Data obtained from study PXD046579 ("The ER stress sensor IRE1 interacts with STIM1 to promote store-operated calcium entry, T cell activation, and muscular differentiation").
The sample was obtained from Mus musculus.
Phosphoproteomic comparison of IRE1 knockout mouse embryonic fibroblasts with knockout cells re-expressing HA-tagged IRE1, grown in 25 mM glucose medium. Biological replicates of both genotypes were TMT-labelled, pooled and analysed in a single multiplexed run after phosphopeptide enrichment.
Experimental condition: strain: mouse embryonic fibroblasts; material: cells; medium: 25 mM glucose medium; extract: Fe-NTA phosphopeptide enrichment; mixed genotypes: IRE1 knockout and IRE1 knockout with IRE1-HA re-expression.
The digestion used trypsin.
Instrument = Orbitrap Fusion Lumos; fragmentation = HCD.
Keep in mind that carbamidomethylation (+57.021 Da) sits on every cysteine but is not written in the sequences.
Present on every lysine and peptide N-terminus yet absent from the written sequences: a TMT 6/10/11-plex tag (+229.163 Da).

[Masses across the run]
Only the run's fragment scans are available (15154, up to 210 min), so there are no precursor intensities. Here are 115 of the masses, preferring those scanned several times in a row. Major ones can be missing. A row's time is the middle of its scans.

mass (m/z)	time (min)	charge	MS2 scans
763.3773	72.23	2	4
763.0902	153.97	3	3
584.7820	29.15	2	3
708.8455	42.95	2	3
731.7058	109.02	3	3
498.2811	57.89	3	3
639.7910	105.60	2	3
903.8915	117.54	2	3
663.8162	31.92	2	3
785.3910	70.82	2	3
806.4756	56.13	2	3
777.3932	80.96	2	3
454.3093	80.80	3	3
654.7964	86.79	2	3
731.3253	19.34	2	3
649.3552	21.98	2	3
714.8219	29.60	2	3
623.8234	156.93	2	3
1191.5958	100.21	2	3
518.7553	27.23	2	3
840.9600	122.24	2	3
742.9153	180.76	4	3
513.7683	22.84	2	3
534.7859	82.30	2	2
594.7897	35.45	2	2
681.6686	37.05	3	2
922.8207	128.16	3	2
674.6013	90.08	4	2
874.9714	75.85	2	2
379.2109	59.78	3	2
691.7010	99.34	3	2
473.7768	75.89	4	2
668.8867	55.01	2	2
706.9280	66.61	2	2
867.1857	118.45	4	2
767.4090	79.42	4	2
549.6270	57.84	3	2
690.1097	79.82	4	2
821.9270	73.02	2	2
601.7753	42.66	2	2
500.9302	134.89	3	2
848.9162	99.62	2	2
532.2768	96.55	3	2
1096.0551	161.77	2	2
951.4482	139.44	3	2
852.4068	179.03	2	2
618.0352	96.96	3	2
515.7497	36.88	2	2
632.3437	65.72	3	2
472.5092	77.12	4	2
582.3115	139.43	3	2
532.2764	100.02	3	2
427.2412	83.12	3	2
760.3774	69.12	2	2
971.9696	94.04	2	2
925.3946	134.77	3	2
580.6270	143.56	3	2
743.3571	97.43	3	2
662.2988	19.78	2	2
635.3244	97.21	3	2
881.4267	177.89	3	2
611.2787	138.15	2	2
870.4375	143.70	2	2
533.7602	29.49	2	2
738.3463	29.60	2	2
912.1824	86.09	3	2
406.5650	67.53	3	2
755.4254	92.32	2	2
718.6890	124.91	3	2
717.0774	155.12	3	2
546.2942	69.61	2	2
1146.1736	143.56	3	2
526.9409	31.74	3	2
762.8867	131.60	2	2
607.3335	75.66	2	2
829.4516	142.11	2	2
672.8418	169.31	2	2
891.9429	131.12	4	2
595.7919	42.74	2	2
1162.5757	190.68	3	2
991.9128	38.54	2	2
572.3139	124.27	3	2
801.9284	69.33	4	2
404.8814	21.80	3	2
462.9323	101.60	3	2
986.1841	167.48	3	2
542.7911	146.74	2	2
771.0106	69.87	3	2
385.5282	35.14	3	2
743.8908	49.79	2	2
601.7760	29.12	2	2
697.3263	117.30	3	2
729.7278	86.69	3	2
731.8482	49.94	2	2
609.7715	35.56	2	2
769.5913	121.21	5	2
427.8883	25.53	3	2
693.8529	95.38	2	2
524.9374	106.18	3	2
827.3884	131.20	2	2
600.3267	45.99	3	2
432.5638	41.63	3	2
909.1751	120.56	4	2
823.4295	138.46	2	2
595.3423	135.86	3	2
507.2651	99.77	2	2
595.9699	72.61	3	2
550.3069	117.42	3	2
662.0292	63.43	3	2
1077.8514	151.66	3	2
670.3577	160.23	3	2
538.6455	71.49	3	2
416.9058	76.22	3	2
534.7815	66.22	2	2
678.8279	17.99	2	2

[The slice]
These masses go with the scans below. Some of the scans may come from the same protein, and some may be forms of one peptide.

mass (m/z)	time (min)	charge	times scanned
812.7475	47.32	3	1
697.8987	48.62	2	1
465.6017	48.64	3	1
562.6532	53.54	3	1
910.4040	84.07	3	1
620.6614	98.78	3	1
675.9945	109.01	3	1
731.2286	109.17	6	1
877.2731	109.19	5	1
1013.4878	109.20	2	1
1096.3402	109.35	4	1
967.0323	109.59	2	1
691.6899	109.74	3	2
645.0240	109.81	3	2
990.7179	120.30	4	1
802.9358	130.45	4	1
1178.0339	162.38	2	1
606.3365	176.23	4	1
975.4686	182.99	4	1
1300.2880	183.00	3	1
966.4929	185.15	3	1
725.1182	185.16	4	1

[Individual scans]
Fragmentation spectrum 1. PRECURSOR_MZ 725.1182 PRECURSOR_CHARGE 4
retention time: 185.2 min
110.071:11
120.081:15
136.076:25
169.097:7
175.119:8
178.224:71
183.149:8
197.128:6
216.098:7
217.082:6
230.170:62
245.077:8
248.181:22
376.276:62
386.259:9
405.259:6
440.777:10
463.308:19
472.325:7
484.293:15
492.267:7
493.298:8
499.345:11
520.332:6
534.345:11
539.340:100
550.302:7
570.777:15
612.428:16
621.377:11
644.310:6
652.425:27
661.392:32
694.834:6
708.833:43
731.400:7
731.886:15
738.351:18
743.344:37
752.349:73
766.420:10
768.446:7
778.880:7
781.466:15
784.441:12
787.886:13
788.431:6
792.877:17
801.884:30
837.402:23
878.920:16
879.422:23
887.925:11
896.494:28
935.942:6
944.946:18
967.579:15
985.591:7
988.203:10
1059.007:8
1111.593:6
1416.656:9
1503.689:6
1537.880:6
What each peak is: imm. F at 120.081, imm. Y at 136.076, int(TN) at 216.098, int(ES) at 217.082, intact tag at 230.170, int(DE) at 245.077, y1+ at 376.276, b2+ at 492.267, y2+ at 539.340, b7++ at 570.777, b8++ at 644.310, y3+ at 652.425, b9++ at 708.833, b10-H2O++ at 743.344, b10++ at 752.349, y4+ at 781.466, b11-H2O++ at 792.877, b11++ at 801.884, b12++ at 837.402, b13-H2O++ at 878.920, b13-H2O++ isotope at 879.422, b13++ at 887.925, y5+ at 896.494, b14-H2O++ at 935.942, b14++ at 944.946, b16++ at 1059.007, b9+ at 1416.656, b10+ at 1503.689
Sequence: FDRFNACFESVATNIDEIYK
Certainty: 0.99
Source protein: Structural maintenance of chromosomes protein 1A (Smc1a, Q9CU62)

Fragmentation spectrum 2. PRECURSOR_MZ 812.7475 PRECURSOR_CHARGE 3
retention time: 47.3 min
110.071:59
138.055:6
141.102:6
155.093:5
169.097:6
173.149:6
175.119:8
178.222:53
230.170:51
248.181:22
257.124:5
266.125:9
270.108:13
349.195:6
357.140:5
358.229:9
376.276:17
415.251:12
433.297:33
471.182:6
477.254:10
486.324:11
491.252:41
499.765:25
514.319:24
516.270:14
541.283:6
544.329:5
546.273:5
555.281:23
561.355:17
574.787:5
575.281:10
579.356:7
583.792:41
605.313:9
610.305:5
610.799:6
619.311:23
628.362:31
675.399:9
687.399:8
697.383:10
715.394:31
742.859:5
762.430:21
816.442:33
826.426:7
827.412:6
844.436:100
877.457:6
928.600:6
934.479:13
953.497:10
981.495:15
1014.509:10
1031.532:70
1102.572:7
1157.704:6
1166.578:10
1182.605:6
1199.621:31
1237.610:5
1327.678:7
What each peak is: imm. H at 110.071, int(AP-CO) at 141.102, int(AP) at 169.097, intact tag at 230.170, int(QGA) at 257.124, int(HQ) at 266.125, int(PGD) at 270.108, int(PGDS) at 357.140, b2+ at 358.229, y1+ at 376.276, b3+ at 415.251, y2+ at 433.297, int(PGDSN) at 471.182, a4+ at 486.324, b8++ at 491.252, b4+ at 514.319, y8++ at 516.270, y3-NH3+ at 544.329, b9-H2O++ at 546.273, b9++ at 555.281, y3+ at 561.355, b10-H2O++ at 574.787, b10-NH3++ at 575.281, b10++ at 583.792, b11-H2O++ at 610.305, b11-NH3++ at 610.799, b11++ at 619.311, b5+ at 628.362, y4+ at 675.399, a6+ at 687.399, b6-H2O+ at 697.383, b6+ at 715.394, y5+ at 762.430, a7+ at 816.442, b7-H2O+ at 826.426, b7-NH3+ at 827.412, b7+ at 844.436, y6+ at 877.457, y7+ at 934.479, a8+ at 953.497, b8+ at 981.495, y8-NH3+ at 1014.509, y8+ at 1031.532, y9+ at 1102.572, b10+ at 1166.578, y10-NH3+ at 1182.605, y10+ at 1199.621, b11+ at 1237.610, y12+ at 1327.678
Sequence: GAGVNSEHQGAPAPGDSNQGK
Certainty: 0.99
Source protein: Serum response factor-binding protein 1 (Srfbp1, Q9CZ91)

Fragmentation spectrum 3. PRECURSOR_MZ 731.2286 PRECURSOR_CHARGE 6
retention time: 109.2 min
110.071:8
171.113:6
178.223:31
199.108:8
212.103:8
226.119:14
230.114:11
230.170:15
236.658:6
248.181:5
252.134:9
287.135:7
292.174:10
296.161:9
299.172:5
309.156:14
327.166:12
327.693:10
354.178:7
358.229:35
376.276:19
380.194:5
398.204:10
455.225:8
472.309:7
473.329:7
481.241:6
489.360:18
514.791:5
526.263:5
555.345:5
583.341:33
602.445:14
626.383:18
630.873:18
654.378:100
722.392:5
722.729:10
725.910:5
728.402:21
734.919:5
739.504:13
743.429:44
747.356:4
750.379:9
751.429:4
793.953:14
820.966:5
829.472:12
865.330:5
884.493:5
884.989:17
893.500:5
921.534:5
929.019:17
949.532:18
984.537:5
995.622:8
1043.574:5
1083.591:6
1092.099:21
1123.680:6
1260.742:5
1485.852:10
What each peak is: imm. H at 110.071, int(GL) at 171.113, int(PT) at 199.108, int(QT-H2O) at 212.103, int(PQ) at 226.119, int(QT) at 230.114, intact tag at 230.170, int(TQG) at 287.135, int(PPT) at 296.161, int(QGL) at 299.172, int(TPQ-H2O) at 309.156, int(TPQ) at 327.166, int(PQQ) at 354.178, b1+ at 358.229, y1+ at 376.276, int(QTPA) at 398.204, int(TPQQ) at 455.225, y2+ at 489.360, int(PTQAQ) at 526.263, a3+ at 555.345, b3+ at 583.341, y3+ at 602.445, a4+ at 626.383, y8++ at 630.873, b4+ at 654.378, y17+++ at 728.402, y10-NH3++ at 734.919, y4+ at 739.504, y10++ at 743.429, int(PQHQQQ) at 747.356, b5+ at 751.429, y11++ at 793.953, y12-NH3++ at 820.966, y12++ at 829.472, y13-H2O++ at 884.493, y13-NH3++ at 884.989, y13++ at 893.500, a7+ at 921.534, y14++ at 929.019, b7+ at 949.532, y15-NH3++ at 984.537, y6+ at 995.622, y16++ at 1043.574, y17-NH3++ at 1083.591, y17++ at 1092.099, y7+ at 1123.680, y8+ at 1260.742, y10+ at 1485.852
Sequence: QPQAPPTPQQTPATQTQGLPTQAQATPQHQQQHLLK
Certainty: 0.99
Source protein: AP2-associated protein kinase 1 (Aak1, Q3UHJ0)

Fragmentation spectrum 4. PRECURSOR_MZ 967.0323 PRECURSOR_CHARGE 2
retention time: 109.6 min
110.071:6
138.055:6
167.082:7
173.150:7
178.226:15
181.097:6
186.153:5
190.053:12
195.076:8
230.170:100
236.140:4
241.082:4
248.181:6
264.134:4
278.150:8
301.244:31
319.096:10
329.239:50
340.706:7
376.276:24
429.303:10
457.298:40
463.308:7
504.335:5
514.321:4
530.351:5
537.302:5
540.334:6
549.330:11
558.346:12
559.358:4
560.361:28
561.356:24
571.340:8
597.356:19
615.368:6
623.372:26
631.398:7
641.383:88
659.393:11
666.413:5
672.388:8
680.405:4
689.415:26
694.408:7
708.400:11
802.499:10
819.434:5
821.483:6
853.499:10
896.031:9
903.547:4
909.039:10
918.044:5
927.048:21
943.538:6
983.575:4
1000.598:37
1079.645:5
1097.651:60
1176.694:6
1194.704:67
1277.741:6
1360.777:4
What each peak is: intact tag at 230.170, a1+ at 301.244, b1+ at 329.239, y1+ at 376.276, a2+ at 429.303, b2+ at 457.298, y2+ at 504.335, a3+ at 530.351, int(PPTIQ) at 537.302, b3-H2O+ at 540.334, y8++ at 549.330, b3+ at 558.346, y3+ at 561.356, b4-H3PO4+ at 641.383, y4-NH3+ at 672.388, y4+ at 689.415, y5+ at 802.499, y6+ at 903.547, precursor-H3PO4++ at 918.044, y7-NH3+ at 983.575, y7+ at 1000.598, y8-H2O+ at 1079.645, y8+ at 1097.651, y9-H2O+ at 1176.694, y9+ at 1194.704, y10-H3PO4+ at 1277.741
Sequence: VQTT[+79.9663]PPPTIQGQK
Certainty: 0.99
Source protein: AP2-associated protein kinase 1 (Aak1, Q3UHJ0)

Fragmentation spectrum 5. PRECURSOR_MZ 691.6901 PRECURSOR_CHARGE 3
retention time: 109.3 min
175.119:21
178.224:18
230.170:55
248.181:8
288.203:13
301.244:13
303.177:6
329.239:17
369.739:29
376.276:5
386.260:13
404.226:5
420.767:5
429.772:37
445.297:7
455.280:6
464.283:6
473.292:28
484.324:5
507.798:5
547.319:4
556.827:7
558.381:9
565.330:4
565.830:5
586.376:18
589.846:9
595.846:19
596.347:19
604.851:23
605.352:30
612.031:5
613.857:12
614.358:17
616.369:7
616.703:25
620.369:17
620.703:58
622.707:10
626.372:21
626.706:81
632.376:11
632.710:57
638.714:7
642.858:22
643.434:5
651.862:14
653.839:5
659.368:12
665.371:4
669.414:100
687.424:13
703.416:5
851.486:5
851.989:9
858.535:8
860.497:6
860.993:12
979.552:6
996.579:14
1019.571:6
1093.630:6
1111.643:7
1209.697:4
What each peak is: y1+ at 175.119, intact tag at 230.170, a1+ at 301.244, y2+ at 303.177, b1+ at 329.239, b2+ at 386.260, y3+ at 404.226, y5-H2O++ at 420.767, y5++ at 429.772, a3+ at 445.297, b3-H2O+ at 455.280, y6-H3PO4++ at 464.283, b3+ at 473.292, y7-H3PO4++ at 507.798, a4+ at 558.381, b4+ at 586.376, y9-H3PO4++ at 604.851, y9-H3PO4++ isotope at 605.352, y9++ at 653.839, b5-H3PO4+ at 669.414, y5+ at 858.535, y8-H3PO4+ at 1111.643
Sequence: VGSLT[+79.9663]PPSS[+79.9663]PKTQR
Certainty: 0.95
Source protein: AP2-associated protein kinase 1 (Aak1, Q3UHJ0)

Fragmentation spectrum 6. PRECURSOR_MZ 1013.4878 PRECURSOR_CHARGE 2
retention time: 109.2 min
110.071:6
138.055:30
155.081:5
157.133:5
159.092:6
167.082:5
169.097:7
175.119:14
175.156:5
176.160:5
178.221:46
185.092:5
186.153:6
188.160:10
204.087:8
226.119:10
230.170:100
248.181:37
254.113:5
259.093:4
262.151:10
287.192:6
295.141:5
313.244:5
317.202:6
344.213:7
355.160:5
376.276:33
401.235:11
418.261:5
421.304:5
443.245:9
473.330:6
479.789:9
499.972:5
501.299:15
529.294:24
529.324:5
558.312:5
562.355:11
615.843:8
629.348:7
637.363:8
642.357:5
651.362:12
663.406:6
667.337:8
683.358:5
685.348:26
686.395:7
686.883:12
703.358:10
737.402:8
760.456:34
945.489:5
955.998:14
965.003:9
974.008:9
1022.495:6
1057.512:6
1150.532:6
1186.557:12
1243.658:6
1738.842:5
What each peak is: imm. W at 159.092, intact tag at 230.170, b1+ at 287.192, b2+ at 344.213, int(PQE) at 355.160, y1+ at 376.276, b3+ at 401.235, a4+ at 501.299, b4+ at 529.294, y2+ at 562.355, y3+ at 663.406, b6-H3PO4+ at 685.348, y4+ at 760.456, y8+ at 1243.658
Sequence: GGGQSS[+79.9663]PQEEPTWK
Certainty: 0.70
Competing matches: GGGQS[+79.9663]SPQEEPTWK (0.25); GGGQSSPQEEPT[+79.9663]WK (0.05)
The site of the modification is ambiguous.
Source protein: Pre-mRNA-splicing factor CWC22 homolog (Cwc22, Q8C5N3)

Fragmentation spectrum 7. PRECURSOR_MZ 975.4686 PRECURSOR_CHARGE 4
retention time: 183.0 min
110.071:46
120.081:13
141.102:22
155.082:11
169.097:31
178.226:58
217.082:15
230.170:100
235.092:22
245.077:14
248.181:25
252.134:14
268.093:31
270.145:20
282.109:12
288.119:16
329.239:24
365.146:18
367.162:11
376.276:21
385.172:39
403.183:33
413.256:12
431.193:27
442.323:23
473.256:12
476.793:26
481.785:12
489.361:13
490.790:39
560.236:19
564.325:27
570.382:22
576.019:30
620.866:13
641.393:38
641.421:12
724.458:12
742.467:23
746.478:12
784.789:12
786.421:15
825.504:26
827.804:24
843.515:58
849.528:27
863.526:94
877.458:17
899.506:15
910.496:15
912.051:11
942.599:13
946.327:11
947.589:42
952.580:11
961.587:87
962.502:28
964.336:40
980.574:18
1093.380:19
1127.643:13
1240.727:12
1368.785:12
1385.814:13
What each peak is: imm. H at 110.071, imm. F at 120.081, int(PA-CO) at 141.102, int(PG) at 155.082, int(PA) at 169.097, y2-H2O+ at 217.082, intact tag at 230.170, y2+ at 235.092, int(ED) at 245.077, int(PAT-H2O) at 252.134, int(PAT) at 270.145, y3-H2O+ at 288.119, b1+ at 329.239, y4-H2O+ at 385.172, y4+ at 403.183, int(PGFE) at 431.193, b2+ at 442.323, b7-H2O++ at 481.785, b7++ at 490.790, int(PGFEE) at 560.236, b8++ at 564.325, b3+ at 570.382, b11+++ at 576.019, b9++ at 620.866, b13+++ at 641.393, b4+ at 641.421, b5-H2O+ at 724.458, b5+ at 742.467, int(FLQK) at 746.478, b17+++ at 784.789, b6-H2O+ at 825.504, b18+++ at 827.804, b6+ at 843.515, b11++ at 863.526, b12++ at 912.051, b13-H2O++ at 952.580, b13++ at 961.587, b21+++ at 962.502, b7+ at 980.574, b8+ at 1127.643, b9+ at 1240.727, b10+ at 1368.785
Sequence: VIQATTHFLQKPVPGFEECEDEVTS[+79.9663]DPATD
Certainty: 0.65
Competing matches: VIQATTHFLQKPVPGFEECEDEVT[+79.9663]SDPATD (0.30)
The site of the modification is ambiguous.
Source protein: Protein farnesyltransferase subunit beta (Fntb, Q8K2I1)

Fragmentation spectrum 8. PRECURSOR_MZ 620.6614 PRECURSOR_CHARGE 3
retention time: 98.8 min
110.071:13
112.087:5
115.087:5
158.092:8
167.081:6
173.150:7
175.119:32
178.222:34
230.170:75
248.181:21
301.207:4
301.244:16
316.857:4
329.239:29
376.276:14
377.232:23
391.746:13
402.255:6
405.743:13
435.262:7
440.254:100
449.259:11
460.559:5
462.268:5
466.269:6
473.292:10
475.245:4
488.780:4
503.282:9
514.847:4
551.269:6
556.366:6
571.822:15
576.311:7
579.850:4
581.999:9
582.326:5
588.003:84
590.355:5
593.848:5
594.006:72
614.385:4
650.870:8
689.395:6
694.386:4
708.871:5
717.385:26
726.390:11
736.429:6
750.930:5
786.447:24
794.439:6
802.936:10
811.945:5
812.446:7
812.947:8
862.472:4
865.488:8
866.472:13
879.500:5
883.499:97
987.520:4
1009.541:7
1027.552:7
What each peak is: imm. R-NH3 at 112.087, y1-NH3+ at 158.092, y1+ at 175.119, intact tag at 230.170, a1+ at 301.244, b1+ at 329.239, b5++ at 377.232, b6++ at 405.743, b7-H3PO4++ at 440.254, y4+ at 462.268, b8-H3PO4++ at 488.780, y5+ at 576.311, precursor-H3PO4+++ at 588.003, b10-H3PO4++ at 593.848, b11-H3PO4++ at 650.870, y6+ at 689.395, b12-H3PO4++ at 694.386, y14-H3PO4++ at 717.385, b5-NH3+ at 736.429, b13-H3PO4++ at 750.930, y7+ at 786.447, b14-H3PO4++ at 794.439, y8-H2O+ at 865.488, y8-NH3+ at 866.472, b7-H3PO4+ at 879.500, y8+ at 883.499, y10-H3PO4+ at 1009.541
Sequence: VPNGRGS[+79.9663]PPINSLSR
Certainty: 0.99
Source protein: Solute carrier family 45 member 4 (Slc45a4, Q0P5V9)

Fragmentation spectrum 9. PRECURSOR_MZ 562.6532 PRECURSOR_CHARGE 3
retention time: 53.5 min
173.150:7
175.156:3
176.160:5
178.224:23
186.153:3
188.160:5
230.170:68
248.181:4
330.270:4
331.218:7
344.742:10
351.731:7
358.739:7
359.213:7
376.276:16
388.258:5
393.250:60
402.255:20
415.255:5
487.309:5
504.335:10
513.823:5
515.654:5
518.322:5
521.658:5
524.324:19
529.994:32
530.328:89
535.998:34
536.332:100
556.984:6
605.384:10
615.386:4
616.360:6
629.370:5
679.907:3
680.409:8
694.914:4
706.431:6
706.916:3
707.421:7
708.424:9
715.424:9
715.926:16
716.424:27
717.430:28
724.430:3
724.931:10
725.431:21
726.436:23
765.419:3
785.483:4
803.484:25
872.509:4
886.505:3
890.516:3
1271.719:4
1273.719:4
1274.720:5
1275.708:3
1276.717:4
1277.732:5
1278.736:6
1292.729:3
What each peak is: intact tag at 230.170, a1+ at 331.218, b2++ at 358.739, b1+ at 359.213, y1+ at 376.276, b3-H3PO4++ at 393.250, y2-NH3+ at 487.309, y2+ at 504.335, precursor-H3PO4+++ at 529.994, precursor-NH3+++ at 556.984, y3+ at 605.384, y7-H3PO4++ at 615.386, y4+ at 706.431, y5+ at 803.484, y6-H3PO4+ at 872.509
Sequence: EKS[+79.9663]PTTQK
Certainty: 0.99
Source protein: Pre-mRNA-splicing factor CWC22 homolog (Cwc22, Q8C5N3)

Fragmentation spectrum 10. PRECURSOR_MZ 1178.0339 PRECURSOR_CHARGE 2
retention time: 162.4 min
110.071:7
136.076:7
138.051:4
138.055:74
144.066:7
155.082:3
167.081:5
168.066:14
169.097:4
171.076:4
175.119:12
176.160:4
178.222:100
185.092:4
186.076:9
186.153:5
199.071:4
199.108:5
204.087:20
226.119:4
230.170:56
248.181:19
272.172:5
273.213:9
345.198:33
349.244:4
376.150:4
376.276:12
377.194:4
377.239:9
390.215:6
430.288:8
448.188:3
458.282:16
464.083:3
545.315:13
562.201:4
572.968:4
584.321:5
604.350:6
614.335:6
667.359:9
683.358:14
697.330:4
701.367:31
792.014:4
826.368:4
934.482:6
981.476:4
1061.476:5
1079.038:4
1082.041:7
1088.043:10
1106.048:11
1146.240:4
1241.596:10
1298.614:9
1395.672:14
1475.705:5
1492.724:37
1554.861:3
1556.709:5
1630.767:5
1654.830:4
What each peak is: imm. Y at 136.076, y1+ at 175.119, intact tag at 230.170, b1+ at 345.198, a2+ at 430.288, b2+ at 458.282, b3+ at 545.315, y4+ at 584.321, b4-H2O+ at 614.335, y5-CH4SO+ at 667.359, b5-H3PO4+ at 701.367, y8-CH4SO+ at 981.476, y10-CH4SO+ at 1241.596, y11-CH4SO+ at 1298.614, y12-CH4SO+ at 1395.672, y13-CH4SO+ at 1492.724, y13+ at 1556.709
Sequence: DLSSS[+79.9663]PPGPYGQEM[+15.9949]YVFR
Certainty: 0.55
Competing matches: DLSS[+79.9663]SPPGPYGQEM[+15.9949]YVFR (0.35)
The site of the modification is ambiguous.
Source protein: 5'-AMP-activated protein kinase subunit beta-2 (Prkab2, Q6PAM0)

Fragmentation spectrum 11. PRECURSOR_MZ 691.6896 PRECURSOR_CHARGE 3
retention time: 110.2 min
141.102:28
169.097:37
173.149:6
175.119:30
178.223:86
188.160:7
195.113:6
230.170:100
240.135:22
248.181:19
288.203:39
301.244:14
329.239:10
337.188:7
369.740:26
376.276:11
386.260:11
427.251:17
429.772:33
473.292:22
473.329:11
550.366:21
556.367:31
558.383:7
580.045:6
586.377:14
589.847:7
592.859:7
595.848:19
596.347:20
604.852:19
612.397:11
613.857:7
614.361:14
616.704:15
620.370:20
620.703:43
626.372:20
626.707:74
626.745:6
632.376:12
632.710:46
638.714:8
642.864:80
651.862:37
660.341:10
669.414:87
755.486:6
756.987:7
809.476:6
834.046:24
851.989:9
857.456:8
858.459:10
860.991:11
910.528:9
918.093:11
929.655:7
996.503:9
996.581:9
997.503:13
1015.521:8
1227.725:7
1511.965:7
Same precursor as scan 5. The peaks in common include that scan's b1+, b2+, b3+, b4+, y1+ and y5++.
What each peak is: y1+ at 175.119, intact tag at 230.170, a1+ at 301.244, b1+ at 329.239, b2+ at 386.260, y5++ at 429.772, b3+ at 473.292, a4+ at 558.383, b4+ at 586.377, y9-H3PO4++ at 604.852, b5-H3PO4+ at 669.414
Sequence: VGSLT[+79.9663]PPSS[+79.9663]PKTQR
Certainty: 0.75
Competing matches: VGSLT[+79.9663]PPS[+79.9663]SPKTQR (0.20)
The site of the modification is ambiguous.
Source protein: AP2-associated protein kinase 1 (Aak1, Q3UHJ0)

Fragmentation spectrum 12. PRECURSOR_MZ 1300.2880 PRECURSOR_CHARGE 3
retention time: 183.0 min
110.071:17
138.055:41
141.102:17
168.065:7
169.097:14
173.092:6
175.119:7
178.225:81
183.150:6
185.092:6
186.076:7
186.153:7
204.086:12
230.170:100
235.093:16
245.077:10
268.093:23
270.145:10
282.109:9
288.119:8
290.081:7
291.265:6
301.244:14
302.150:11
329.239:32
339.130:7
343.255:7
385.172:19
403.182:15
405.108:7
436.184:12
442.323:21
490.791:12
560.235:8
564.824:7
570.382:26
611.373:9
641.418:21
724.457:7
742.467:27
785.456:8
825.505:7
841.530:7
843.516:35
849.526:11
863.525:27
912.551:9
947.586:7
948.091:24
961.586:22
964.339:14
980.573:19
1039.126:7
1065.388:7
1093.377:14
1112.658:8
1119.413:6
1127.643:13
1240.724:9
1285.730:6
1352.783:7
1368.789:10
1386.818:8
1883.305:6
What each peak is: imm. H at 110.071, intact tag at 230.170, y2+ at 235.093, int(PAT) at 270.145, y3-H2O+ at 288.119, a1+ at 301.244, int(PGF) at 302.150, b1+ at 329.239, y4-H2O+ at 385.172, y4+ at 403.182, int(CED) at 405.108, b2+ at 442.323, b7++ at 490.791, int(PGFEE) at 560.235, b3+ at 570.382, b4+ at 641.418, b5-H2O+ at 724.457, b5+ at 742.467, b6-H2O+ at 825.505, b6+ at 843.516, b11++ at 863.525, b13++ at 961.586, b7+ at 980.573, b8+ at 1127.643, b9+ at 1240.724, b10+ at 1368.789
Sequence: VIQATTHFLQKPVPGFEECEDEVTS[+79.9663]DPATD
Certainty: 0.60
Competing matches: VIQATTHFLQKPVPGFEECEDEVT[+79.9663]SDPATD (0.30)
The site of the modification is ambiguous.
Source protein: Protein farnesyltransferase subunit beta (Fntb, Q8K2I1)

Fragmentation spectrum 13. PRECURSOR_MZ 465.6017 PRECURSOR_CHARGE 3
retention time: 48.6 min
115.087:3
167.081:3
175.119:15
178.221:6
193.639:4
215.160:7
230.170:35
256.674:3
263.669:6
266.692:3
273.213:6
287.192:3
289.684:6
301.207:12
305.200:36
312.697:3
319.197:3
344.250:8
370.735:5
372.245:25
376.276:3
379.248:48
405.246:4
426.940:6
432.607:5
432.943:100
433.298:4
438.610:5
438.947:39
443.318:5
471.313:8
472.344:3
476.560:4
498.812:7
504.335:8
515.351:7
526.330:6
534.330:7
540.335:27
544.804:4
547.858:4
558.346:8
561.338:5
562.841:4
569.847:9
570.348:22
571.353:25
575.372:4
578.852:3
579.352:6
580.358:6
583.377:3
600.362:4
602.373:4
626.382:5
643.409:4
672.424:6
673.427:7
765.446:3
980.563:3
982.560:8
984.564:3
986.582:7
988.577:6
What each peak is: y1+ at 175.119, intact tag at 230.170, y2++ at 266.692, a1+ at 273.213, b1+ at 301.207, a2+ at 344.250, y4-NH3++ at 370.735, b2+ at 372.245, y4++ at 379.248, precursor-H3PO4+++ at 432.943, a3+ at 443.318, b3+ at 471.313, y7-H3PO4++ at 498.812, y2-NH3+ at 515.351, b4-H3PO4+ at 540.335, int(PQK) at 583.377, y3-NH3+ at 643.409, b6-H3PO4+ at 765.446
Sequence: AAVS[+79.9663]PQKR
Certainty: 0.99
Source protein: Breast cancer metastasis-suppressor 1 homolog (Brms1, Q99N20)

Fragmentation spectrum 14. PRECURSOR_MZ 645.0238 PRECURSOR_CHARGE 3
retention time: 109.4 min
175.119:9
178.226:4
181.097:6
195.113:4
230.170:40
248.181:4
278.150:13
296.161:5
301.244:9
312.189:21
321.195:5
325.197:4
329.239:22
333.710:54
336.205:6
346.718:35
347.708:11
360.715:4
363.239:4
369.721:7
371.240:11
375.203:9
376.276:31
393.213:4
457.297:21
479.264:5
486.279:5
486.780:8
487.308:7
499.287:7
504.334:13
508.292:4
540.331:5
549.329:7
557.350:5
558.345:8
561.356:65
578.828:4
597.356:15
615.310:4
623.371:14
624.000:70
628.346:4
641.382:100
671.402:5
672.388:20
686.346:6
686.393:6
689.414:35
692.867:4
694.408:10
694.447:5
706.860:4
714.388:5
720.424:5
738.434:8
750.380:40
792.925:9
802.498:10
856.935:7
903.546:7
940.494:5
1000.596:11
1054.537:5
Same neutral mass as scan 4, in a different charge state and at about the same time. Recurring here: scan 4's y1+, y2+, y3+, y4+, y5+, y6+, y7+ and y8++.
What each peak is: int(PP) at 195.113, intact tag at 230.170, int(PPT-H2O) at 278.150, int(PPT) at 296.161, a1+ at 301.244, int(PTI) at 312.189, b1+ at 329.239, y1+ at 376.276, int(PPPT) at 393.213, b2+ at 457.297, y2-NH3+ at 487.308, y2+ at 504.334, b3-H2O+ at 540.331, y8++ at 549.329, b3+ at 558.345, y3+ at 561.356, b4-H3PO4+ at 641.382, y4-H2O+ at 671.402, y4-NH3+ at 672.388, y4+ at 689.414, b5-H3PO4+ at 738.434, y5+ at 802.498, y6+ at 903.546, y7+ at 1000.596
Sequence: VQTT[+79.9663]PPPTIQGQK
Certainty: 0.95
Source protein: AP2-associated protein kinase 1 (Aak1, Q3UHJ0)

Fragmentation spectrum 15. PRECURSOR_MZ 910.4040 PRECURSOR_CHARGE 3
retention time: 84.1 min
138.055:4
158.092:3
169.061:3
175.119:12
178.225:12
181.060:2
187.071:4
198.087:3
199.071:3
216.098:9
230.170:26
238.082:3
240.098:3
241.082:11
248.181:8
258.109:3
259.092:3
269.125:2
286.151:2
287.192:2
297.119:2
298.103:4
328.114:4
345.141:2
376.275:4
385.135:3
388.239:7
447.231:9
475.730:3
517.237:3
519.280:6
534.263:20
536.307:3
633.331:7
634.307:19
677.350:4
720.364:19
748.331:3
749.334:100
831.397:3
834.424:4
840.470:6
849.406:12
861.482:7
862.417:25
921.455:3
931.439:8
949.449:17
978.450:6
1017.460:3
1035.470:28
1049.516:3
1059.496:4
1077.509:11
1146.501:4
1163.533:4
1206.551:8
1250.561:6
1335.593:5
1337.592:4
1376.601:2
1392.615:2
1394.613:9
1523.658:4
What each peak is: y1-NH3+ at 158.092, int(EG-H2O) at 169.061, y1+ at 175.119, int(EG) at 187.071, int(SQ-H2O) at 198.087, int(SQ) at 216.098, intact tag at 230.170, int(QE-H2O) at 240.098, int(EE-H2O) at 241.082, int(QE) at 258.109, int(EE) at 259.092, y2-NH3+ at 286.151, b1+ at 287.192, int(SQE) at 345.141, b2+ at 388.239, y4+ at 447.231, y5-NH3+ at 517.237, b3+ at 519.280, y5+ at 534.263, y6+ at 633.331, b4+ at 634.307, y7+ at 720.364, b5+ at 749.334, y8-H2O+ at 831.397, a6+ at 834.424, y8+ at 849.406, b6+ at 862.417, a7+ at 921.455, b7-H2O+ at 931.439, b7+ at 949.449, y9+ at 978.450, y10-H2O+ at 1017.460, y10+ at 1035.470, a8+ at 1049.516, b8-H2O+ at 1059.496, b8+ at 1077.509, y11-NH3+ at 1146.501, y11+ at 1163.533, b9+ at 1206.551, y12+ at 1250.561, b10+ at 1335.593, y13+ at 1337.592, y14-H2O+ at 1376.601, b11+ at 1392.615, y14+ at 1394.613, y15+ at 1523.658
Sequence: GTMDDISQEEGSSQGEESVSGSQR
Certainty: 0.99
Source protein: Structural maintenance of chromosomes protein 1A (Smc1a, Q9CU62)

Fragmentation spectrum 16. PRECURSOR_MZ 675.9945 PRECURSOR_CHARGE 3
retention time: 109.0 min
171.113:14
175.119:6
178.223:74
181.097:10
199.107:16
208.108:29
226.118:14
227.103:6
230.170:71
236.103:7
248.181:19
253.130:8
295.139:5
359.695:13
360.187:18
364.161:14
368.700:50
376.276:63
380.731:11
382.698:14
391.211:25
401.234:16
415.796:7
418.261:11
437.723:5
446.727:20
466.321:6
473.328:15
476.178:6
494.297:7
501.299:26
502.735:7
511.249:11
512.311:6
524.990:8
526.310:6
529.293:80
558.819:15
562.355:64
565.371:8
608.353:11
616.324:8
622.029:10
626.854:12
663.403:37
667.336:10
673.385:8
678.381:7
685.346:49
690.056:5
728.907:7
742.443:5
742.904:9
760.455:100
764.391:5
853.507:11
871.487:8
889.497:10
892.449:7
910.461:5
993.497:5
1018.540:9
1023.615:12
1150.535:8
What each peak is: int(PT-CO) at 171.113, int(PT-H2O) at 181.097, int(PT) at 199.107, int(PQ) at 226.118, int(EP) at 227.103, intact tag at 230.170, y1+ at 376.276, y4++ at 380.731, b3+ at 401.234, a4+ at 501.299, b4+ at 529.293, y2+ at 562.355, b5+ at 616.324, y3+ at 663.403, b6-H3PO4+ at 685.346, y4-H2O+ at 742.443, y4+ at 760.455, y11-H3PO4++ at 764.391, y5-H2O+ at 871.487, y5+ at 889.497, b8-H3PO4+ at 910.461, y6+ at 1018.540
Sequence: GGGQSS[+79.9663]PQEEPTWK
Certainty: 0.98
Source protein: Pre-mRNA-splicing factor CWC22 homolog (Cwc22, Q8C5N3)

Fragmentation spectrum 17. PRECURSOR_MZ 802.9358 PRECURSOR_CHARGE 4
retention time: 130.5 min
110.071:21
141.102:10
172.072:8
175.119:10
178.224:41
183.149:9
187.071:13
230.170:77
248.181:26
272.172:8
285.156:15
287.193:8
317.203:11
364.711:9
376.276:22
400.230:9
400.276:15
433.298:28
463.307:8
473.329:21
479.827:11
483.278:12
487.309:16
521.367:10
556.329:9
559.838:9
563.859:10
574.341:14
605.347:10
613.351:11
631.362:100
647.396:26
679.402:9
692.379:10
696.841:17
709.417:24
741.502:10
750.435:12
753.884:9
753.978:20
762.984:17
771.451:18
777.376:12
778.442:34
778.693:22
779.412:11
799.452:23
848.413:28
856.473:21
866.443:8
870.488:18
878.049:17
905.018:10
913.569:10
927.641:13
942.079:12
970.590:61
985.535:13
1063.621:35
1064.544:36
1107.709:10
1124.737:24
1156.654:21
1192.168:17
What each peak is: y1+ at 175.119, intact tag at 230.170, b1+ at 287.193, b2+ at 400.276, b3+ at 487.309, b4-H2O+ at 556.329, b4+ at 574.341, b5-H2O+ at 613.351, b5+ at 631.362, y9-H3PO4++ at 741.502, precursor-H3PO4++++ at 778.442, precursor-H3PO4++++ isotope at 778.693, b7+ at 799.452, b8+ at 856.473, y12-H3PO4++ at 878.049, y13-H3PO4++ at 913.569, y14-H3PO4++ at 942.079, y15-H3PO4++ at 970.590, y17-H3PO4++ at 1063.621, y8-H3PO4+ at 1124.737, y19-H3PO4++ at 1156.654, y20-H3PO4++ at 1192.168
Sequence: GLSSGPAGEGEGGAGSEKPTVLKLS[+79.9663]R
Certainty: 0.70
Competing matches: GLSSGPAGEGEGGAGSEKPT[+79.9663]VLKLSR (0.30)
The site of the modification is ambiguous.
Source protein: Solute carrier family 45 member 4 (Slc45a4, Q0P5V9)

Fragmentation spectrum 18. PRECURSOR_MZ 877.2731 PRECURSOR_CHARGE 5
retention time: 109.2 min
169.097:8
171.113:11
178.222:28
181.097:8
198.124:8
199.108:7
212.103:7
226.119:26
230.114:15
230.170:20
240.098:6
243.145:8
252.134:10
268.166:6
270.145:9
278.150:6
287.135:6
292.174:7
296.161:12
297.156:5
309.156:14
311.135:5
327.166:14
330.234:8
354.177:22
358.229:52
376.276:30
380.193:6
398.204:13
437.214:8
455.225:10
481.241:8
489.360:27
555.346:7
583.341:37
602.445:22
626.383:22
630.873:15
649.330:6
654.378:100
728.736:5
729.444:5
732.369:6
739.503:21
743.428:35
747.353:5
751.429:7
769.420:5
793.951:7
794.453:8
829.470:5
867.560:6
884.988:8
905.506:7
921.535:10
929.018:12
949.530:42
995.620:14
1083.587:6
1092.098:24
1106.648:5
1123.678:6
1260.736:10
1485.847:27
Same neutral mass as scan 3, in a different charge state and at about the same time. Shared peaks include that scan's y8+, y8++, y10+, y10++, y11++, y12++, y14++ and y17++.
What each peak is: int(AP) at 169.097, int(GL) at 171.113, int(PT-H2O) at 181.097, int(PQ-CO) at 198.124, int(PT) at 199.108, int(QT-H2O) at 212.103, int(PQ) at 226.119, int(QT) at 230.114, intact tag at 230.170, int(TPA-H2O) at 252.134, int(GLP) at 268.166, int(TPA) at 270.145, int(PPT-H2O) at 278.150, int(TQG) at 287.135, int(PPT) at 296.161, int(PQA) at 297.156, int(TPQ-H2O) at 309.156, int(TPQ) at 327.166, a1+ at 330.234, int(PQQ) at 354.177, b1+ at 358.229, y1+ at 376.276, int(QTPA) at 398.204, int(TPQQ) at 455.225, y2+ at 489.360, a3+ at 555.346, b3+ at 583.341, y3+ at 602.445, a4+ at 626.383, y8++ at 630.873, int(PPTPQQ) at 649.330, b4+ at 654.378, y4+ at 739.503, y10++ at 743.428, int(PQHQQQ) at 747.353, b5+ at 751.429, y11++ at 793.951, y11++ isotope at 794.453, y12++ at 829.470, y5+ at 867.560, y13-NH3++ at 884.988, a7+ at 921.535, y14++ at 929.018, b7+ at 949.530, y6+ at 995.620, y17-NH3++ at 1083.587, y17++ at 1092.098, y7-NH3+ at 1106.648, y7+ at 1123.678, y8+ at 1260.736, y10+ at 1485.847
Sequence: QPQAPPTPQQTPATQTQGLPTQAQATPQHQQQHLLK
Certainty: 0.99
Source protein: AP2-associated protein kinase 1 (Aak1, Q3UHJ0)

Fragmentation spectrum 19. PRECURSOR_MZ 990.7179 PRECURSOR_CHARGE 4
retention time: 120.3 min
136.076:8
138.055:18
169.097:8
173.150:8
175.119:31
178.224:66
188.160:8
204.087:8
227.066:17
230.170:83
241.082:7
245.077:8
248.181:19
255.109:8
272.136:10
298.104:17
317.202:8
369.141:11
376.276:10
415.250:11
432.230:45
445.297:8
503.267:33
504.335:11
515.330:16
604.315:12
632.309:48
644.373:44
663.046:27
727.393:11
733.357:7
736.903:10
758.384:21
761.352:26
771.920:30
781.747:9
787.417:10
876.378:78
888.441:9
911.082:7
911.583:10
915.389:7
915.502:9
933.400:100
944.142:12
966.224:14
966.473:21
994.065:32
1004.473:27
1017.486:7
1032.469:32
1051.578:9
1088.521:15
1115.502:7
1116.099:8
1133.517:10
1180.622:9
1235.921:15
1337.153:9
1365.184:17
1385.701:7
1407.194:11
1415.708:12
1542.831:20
What each peak is: y1+ at 175.119, int(ED-H2O) at 227.066, intact tag at 230.170, int(ED) at 245.077, y2-NH3+ at 272.136, b1+ at 317.202, b2+ at 432.230, int(SK) at 445.297, b3+ at 503.267, y4+ at 515.330, a4+ at 604.315, b4+ at 632.309, y5+ at 644.373, y13+++ at 663.046, a5+ at 733.357, b5+ at 761.352, y11++ at 771.920, y16+++ at 787.417, b6+ at 876.378, y7+ at 888.441, b7-H2O+ at 915.389, b7+ at 933.400, precursor-H3PO4++++ at 966.224, precursor-H3PO4++++ isotope at 966.473, y13++ at 994.065, a8+ at 1004.473, y8+ at 1017.486, b8+ at 1032.469, y14++ at 1051.578, y9+ at 1088.521, b9-H2O+ at 1115.502, y15++ at 1116.099, b9+ at 1133.517, y16++ at 1180.622, y20-H3PO4++ at 1365.184, y21-H3PO4++ at 1415.708, y11+ at 1542.831
Sequence: SDAEEDGVTGS[+79.9663]QDEEDSKPKAEEDEILNR
Certainty: 0.98
Source protein: Calnexin (Canx, P35564)

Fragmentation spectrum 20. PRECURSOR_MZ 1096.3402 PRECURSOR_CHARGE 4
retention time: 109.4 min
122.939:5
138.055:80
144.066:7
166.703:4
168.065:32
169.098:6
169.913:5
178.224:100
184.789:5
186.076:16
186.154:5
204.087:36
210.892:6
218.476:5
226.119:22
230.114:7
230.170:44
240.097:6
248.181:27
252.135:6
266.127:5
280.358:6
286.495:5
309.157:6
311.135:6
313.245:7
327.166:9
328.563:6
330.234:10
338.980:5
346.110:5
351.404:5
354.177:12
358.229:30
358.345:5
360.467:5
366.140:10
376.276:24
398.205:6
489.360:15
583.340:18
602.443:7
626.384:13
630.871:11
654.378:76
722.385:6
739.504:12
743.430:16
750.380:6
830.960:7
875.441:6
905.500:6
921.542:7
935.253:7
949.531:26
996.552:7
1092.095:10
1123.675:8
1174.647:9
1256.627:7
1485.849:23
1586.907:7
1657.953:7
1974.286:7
The same neutral mass as scan 18, in a different charge state and at about the same time. The peaks in common include scan 18's y2+, y3+, y4+, y7+, y8++, y10+, y10++ and y17++.
What each peak is: intact tag at 230.170, int(TPQ-H2O) at 309.157, int(TPQ) at 327.166, a1+ at 330.234, int(PQQ) at 354.177, b1+ at 358.229, y1+ at 376.276, int(QTPA) at 398.205, y2+ at 489.360, b3+ at 583.340, y3+ at 602.443, a4+ at 626.384, y8++ at 630.871, b4+ at 654.378, y4+ at 739.504, y10++ at 743.430, a7+ at 921.542, b7+ at 949.531, y17++ at 1092.095, y7+ at 1123.675, b9+ at 1174.647, y10+ at 1485.849, y11+ at 1586.907
Sequence: QPQAPPTPQQTPATQTQGLPTQAQATPQHQQQHLLK
Certainty: 0.90
Source protein: AP2-associated protein kinase 1 (Aak1, Q3UHJ0)

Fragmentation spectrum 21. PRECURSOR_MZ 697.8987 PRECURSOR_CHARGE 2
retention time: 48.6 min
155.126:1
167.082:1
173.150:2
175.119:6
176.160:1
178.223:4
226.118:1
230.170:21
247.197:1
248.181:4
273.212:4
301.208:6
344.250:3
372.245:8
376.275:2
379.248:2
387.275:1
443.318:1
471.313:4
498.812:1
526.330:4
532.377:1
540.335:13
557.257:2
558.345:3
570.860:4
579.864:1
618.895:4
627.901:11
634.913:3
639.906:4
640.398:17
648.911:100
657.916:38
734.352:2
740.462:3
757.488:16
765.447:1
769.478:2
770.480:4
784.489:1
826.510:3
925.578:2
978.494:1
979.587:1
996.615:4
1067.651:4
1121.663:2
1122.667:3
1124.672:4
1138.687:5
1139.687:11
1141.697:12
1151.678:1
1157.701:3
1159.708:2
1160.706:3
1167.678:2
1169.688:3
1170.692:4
Same neutral mass as scan 13, in a different charge state and at about the same time. The peaks in common include that scan's b1+, b2+, b3+, y1+ and y4++.
What each peak is: y1+ at 175.119, int(PQ) at 226.118, intact tag at 230.170, a1+ at 273.212, b1+ at 301.208, a2+ at 344.250, b2+ at 372.245, y4++ at 379.248, a3+ at 443.318, b3+ at 471.313, y7-H3PO4++ at 498.812, y2+ at 532.377, b4-H3PO4+ at 540.335, precursor-H3PO4++ at 648.911, y4-NH3+ at 740.462, y4+ at 757.488, b6-H3PO4+ at 765.447, y5-H3PO4+ at 826.510, y6-H3PO4+ at 925.578, y7-H3PO4+ at 996.615
Sequence: AAVS[+79.9663]PQKR
Certainty: 0.99
Source protein: Breast cancer metastasis-suppressor 1 homolog (Brms1, Q99N20)

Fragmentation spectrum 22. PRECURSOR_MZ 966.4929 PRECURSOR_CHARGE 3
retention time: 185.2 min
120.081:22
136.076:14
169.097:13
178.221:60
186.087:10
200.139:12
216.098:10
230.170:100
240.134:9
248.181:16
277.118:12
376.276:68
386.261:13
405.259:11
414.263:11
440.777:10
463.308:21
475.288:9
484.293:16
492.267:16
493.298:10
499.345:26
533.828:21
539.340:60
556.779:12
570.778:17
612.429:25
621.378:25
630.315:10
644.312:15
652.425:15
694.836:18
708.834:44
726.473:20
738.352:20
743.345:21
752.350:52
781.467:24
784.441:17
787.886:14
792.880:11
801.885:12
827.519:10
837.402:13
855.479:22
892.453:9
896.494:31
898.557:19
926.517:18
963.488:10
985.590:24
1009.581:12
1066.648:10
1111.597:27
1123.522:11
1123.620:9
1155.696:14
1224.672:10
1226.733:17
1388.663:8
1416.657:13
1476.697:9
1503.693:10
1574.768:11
The same neutral mass as scan 1, at another charge and at about the same time. The peaks in common include that scan's b10++, b11++, b12++, y1+, y2+, y3+, y4+ and y5+.
What each peak is: imm. F at 120.081, imm. Y at 136.076, int(NA) at 186.087, int(TN) at 216.098, intact tag at 230.170, int(FE) at 277.118, y1+ at 376.276, b2+ at 492.267, y2+ at 539.340, b7++ at 570.778, b8++ at 644.312, y3+ at 652.425, b9++ at 708.834, b10-H2O++ at 743.345, b10++ at 752.350, y4+ at 781.467, b11-H2O++ at 792.880, b11++ at 801.885, b12++ at 837.402, b5-NH3+ at 892.453, y5+ at 896.494, b6-NH3+ at 963.488, y6+ at 1009.581, b17++ at 1123.522, y7+ at 1123.620, y8+ at 1224.672, a9+ at 1388.663, b9+ at 1416.657, b10+ at 1503.693
Sequence: FDRFNACFESVATNIDEIYK
Certainty: 0.99
Source protein: Structural maintenance of chromosomes protein 1A (Smc1a, Q9CU62)

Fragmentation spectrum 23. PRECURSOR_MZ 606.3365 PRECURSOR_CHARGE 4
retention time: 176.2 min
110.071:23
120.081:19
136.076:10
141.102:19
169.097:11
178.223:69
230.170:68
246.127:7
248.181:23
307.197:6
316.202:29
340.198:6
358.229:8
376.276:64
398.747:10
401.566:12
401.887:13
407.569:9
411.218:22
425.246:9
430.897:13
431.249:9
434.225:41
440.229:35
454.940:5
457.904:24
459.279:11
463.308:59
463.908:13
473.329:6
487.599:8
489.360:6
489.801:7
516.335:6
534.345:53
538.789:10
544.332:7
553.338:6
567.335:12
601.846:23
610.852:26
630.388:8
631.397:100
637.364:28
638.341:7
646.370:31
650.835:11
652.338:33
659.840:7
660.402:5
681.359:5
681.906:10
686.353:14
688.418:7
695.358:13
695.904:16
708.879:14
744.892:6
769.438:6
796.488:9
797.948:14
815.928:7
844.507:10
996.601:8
What each peak is: imm. H at 110.071, imm. F at 120.081, int(PA-CO) at 141.102, int(PA) at 169.097, intact tag at 230.170, y4-H2O++ at 307.197, y4++ at 316.202, y1+ at 376.276, b5-H3PO4++ at 398.747, b8+++ at 411.218, b9+++ at 440.229, y2+ at 463.308, b10+++ at 463.908, y3-H2O+ at 516.335, y3+ at 534.345, b7-H2O++ at 538.789, b8-H3PO4++ at 567.335, b9-H3PO4++ at 610.852, y4+ at 631.397, b10-H3PO4++ at 646.370, b9-H2O++ at 650.835, b9++ at 659.840, b10-H2O++ at 686.353, b10++ at 695.358, b11-H3PO4++ at 695.904, b11++ at 744.892, b12-H3PO4++ at 769.438, b5-H3PO4+ at 796.488, b13-H3PO4++ at 797.948, b7-H3PO4+ at 996.601
Sequence: RILS[+79.9663]DVTHSAVFGVPASK
Certainty: 0.95
Source protein: AP2-associated protein kinase 1 (Aak1, Q3UHJ0)

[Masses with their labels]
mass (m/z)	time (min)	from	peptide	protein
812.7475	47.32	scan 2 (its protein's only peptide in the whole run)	GAGVNSEHQGAPAPGDSNQGK	Srfbp1 (rests on one peptide)
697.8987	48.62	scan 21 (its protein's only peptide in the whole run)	AAVS[+79.9663]PQKR	Brms1 (rests on one peptide)
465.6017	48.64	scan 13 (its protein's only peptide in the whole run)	AAVS[+79.9663]PQKR	Brms1 (rests on one peptide)
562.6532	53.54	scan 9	EKS[+79.9663]PTTQK	Cwc22
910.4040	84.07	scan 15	GTMDDISQEEGSSQGEESVSGSQR	Smc1a
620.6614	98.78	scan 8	VPNGRGS[+79.9663]PPINSLSR	Slc45a4
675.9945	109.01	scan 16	GGGQSS[+79.9663]PQEEPTWK	Cwc22
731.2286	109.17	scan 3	QPQAPPTPQQTPATQTQGLPTQAQATPQHQQQHLLK	Aak1
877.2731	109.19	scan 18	QPQAPPTPQQTPATQTQGLPTQAQATPQHQQQHLLK	Aak1
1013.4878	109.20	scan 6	GGGQSS[+79.9663]PQEEPTWK (site uncertain)	Cwc22
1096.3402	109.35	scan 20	QPQAPPTPQQTPATQTQGLPTQAQATPQHQQQHLLK	Aak1
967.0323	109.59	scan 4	VQTT[+79.9663]PPPTIQGQK	Aak1
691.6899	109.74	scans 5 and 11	VGSLT[+79.9663]PPSS[+79.9663]PKTQR	Aak1
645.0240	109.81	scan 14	VQTT[+79.9663]PPPTIQGQK	Aak1
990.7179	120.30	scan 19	SDAEEDGVTGS[+79.9663]QDEEDSKPKAEEDEILNR	Canx
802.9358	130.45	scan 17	GLSSGPAGEGEGGAGSEKPTVLKLS[+79.9663]R (site uncertain)	Slc45a4
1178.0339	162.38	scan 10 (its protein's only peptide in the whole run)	DLSSS[+79.9663]PPGPYGQEM[+15.9949]YVFR (site uncertain)	Prkab2 (rests on one peptide)
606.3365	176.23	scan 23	RILS[+79.9663]DVTHSAVFGVPASK	Aak1
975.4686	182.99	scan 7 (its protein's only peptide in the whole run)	VIQATTHFLQKPVPGFEECEDEVTS[+79.9663]DPATD (site uncertain)	Fntb (rests on one peptide)
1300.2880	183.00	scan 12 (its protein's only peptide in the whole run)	VIQATTHFLQKPVPGFEECEDEVTS[+79.9663]DPATD (site uncertain)	Fntb (rests on one peptide)
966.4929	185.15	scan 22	FDRFNACFESVATNIDEIYK	Smc1a
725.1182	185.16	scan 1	FDRFNACFESVATNIDEIYK	Smc1a

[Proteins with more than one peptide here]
- Scans 1, 15 and 22: 2 peptides of Structural maintenance of chromosomes protein 1A (Smc1a, Q9CU62). These scans cover residues 945-968 and 1067-1086 of its 1233 residues.
- Scans 3, 4, 5, 11, 14, 18, 20 and 23: 4 peptides of AP2-associated protein kinase 1 (Aak1, Q3UHJ0). These scans cover residues 435-470, 601-627 and 632-649 of its 959 residues.
- Scans 6, 9 and 16: 2 peptides of Pre-mRNA-splicing factor CWC22 homolog (Cwc22, Q8C5N3). These scans cover residues 101-114 and 901-908 of its 908 residues.
- Scans 8 and 17: 2 peptides of Solute carrier family 45 member 4 (Slc45a4, Q0P5V9). These scans cover residues 402-416 and 746-771 of its 785 residues.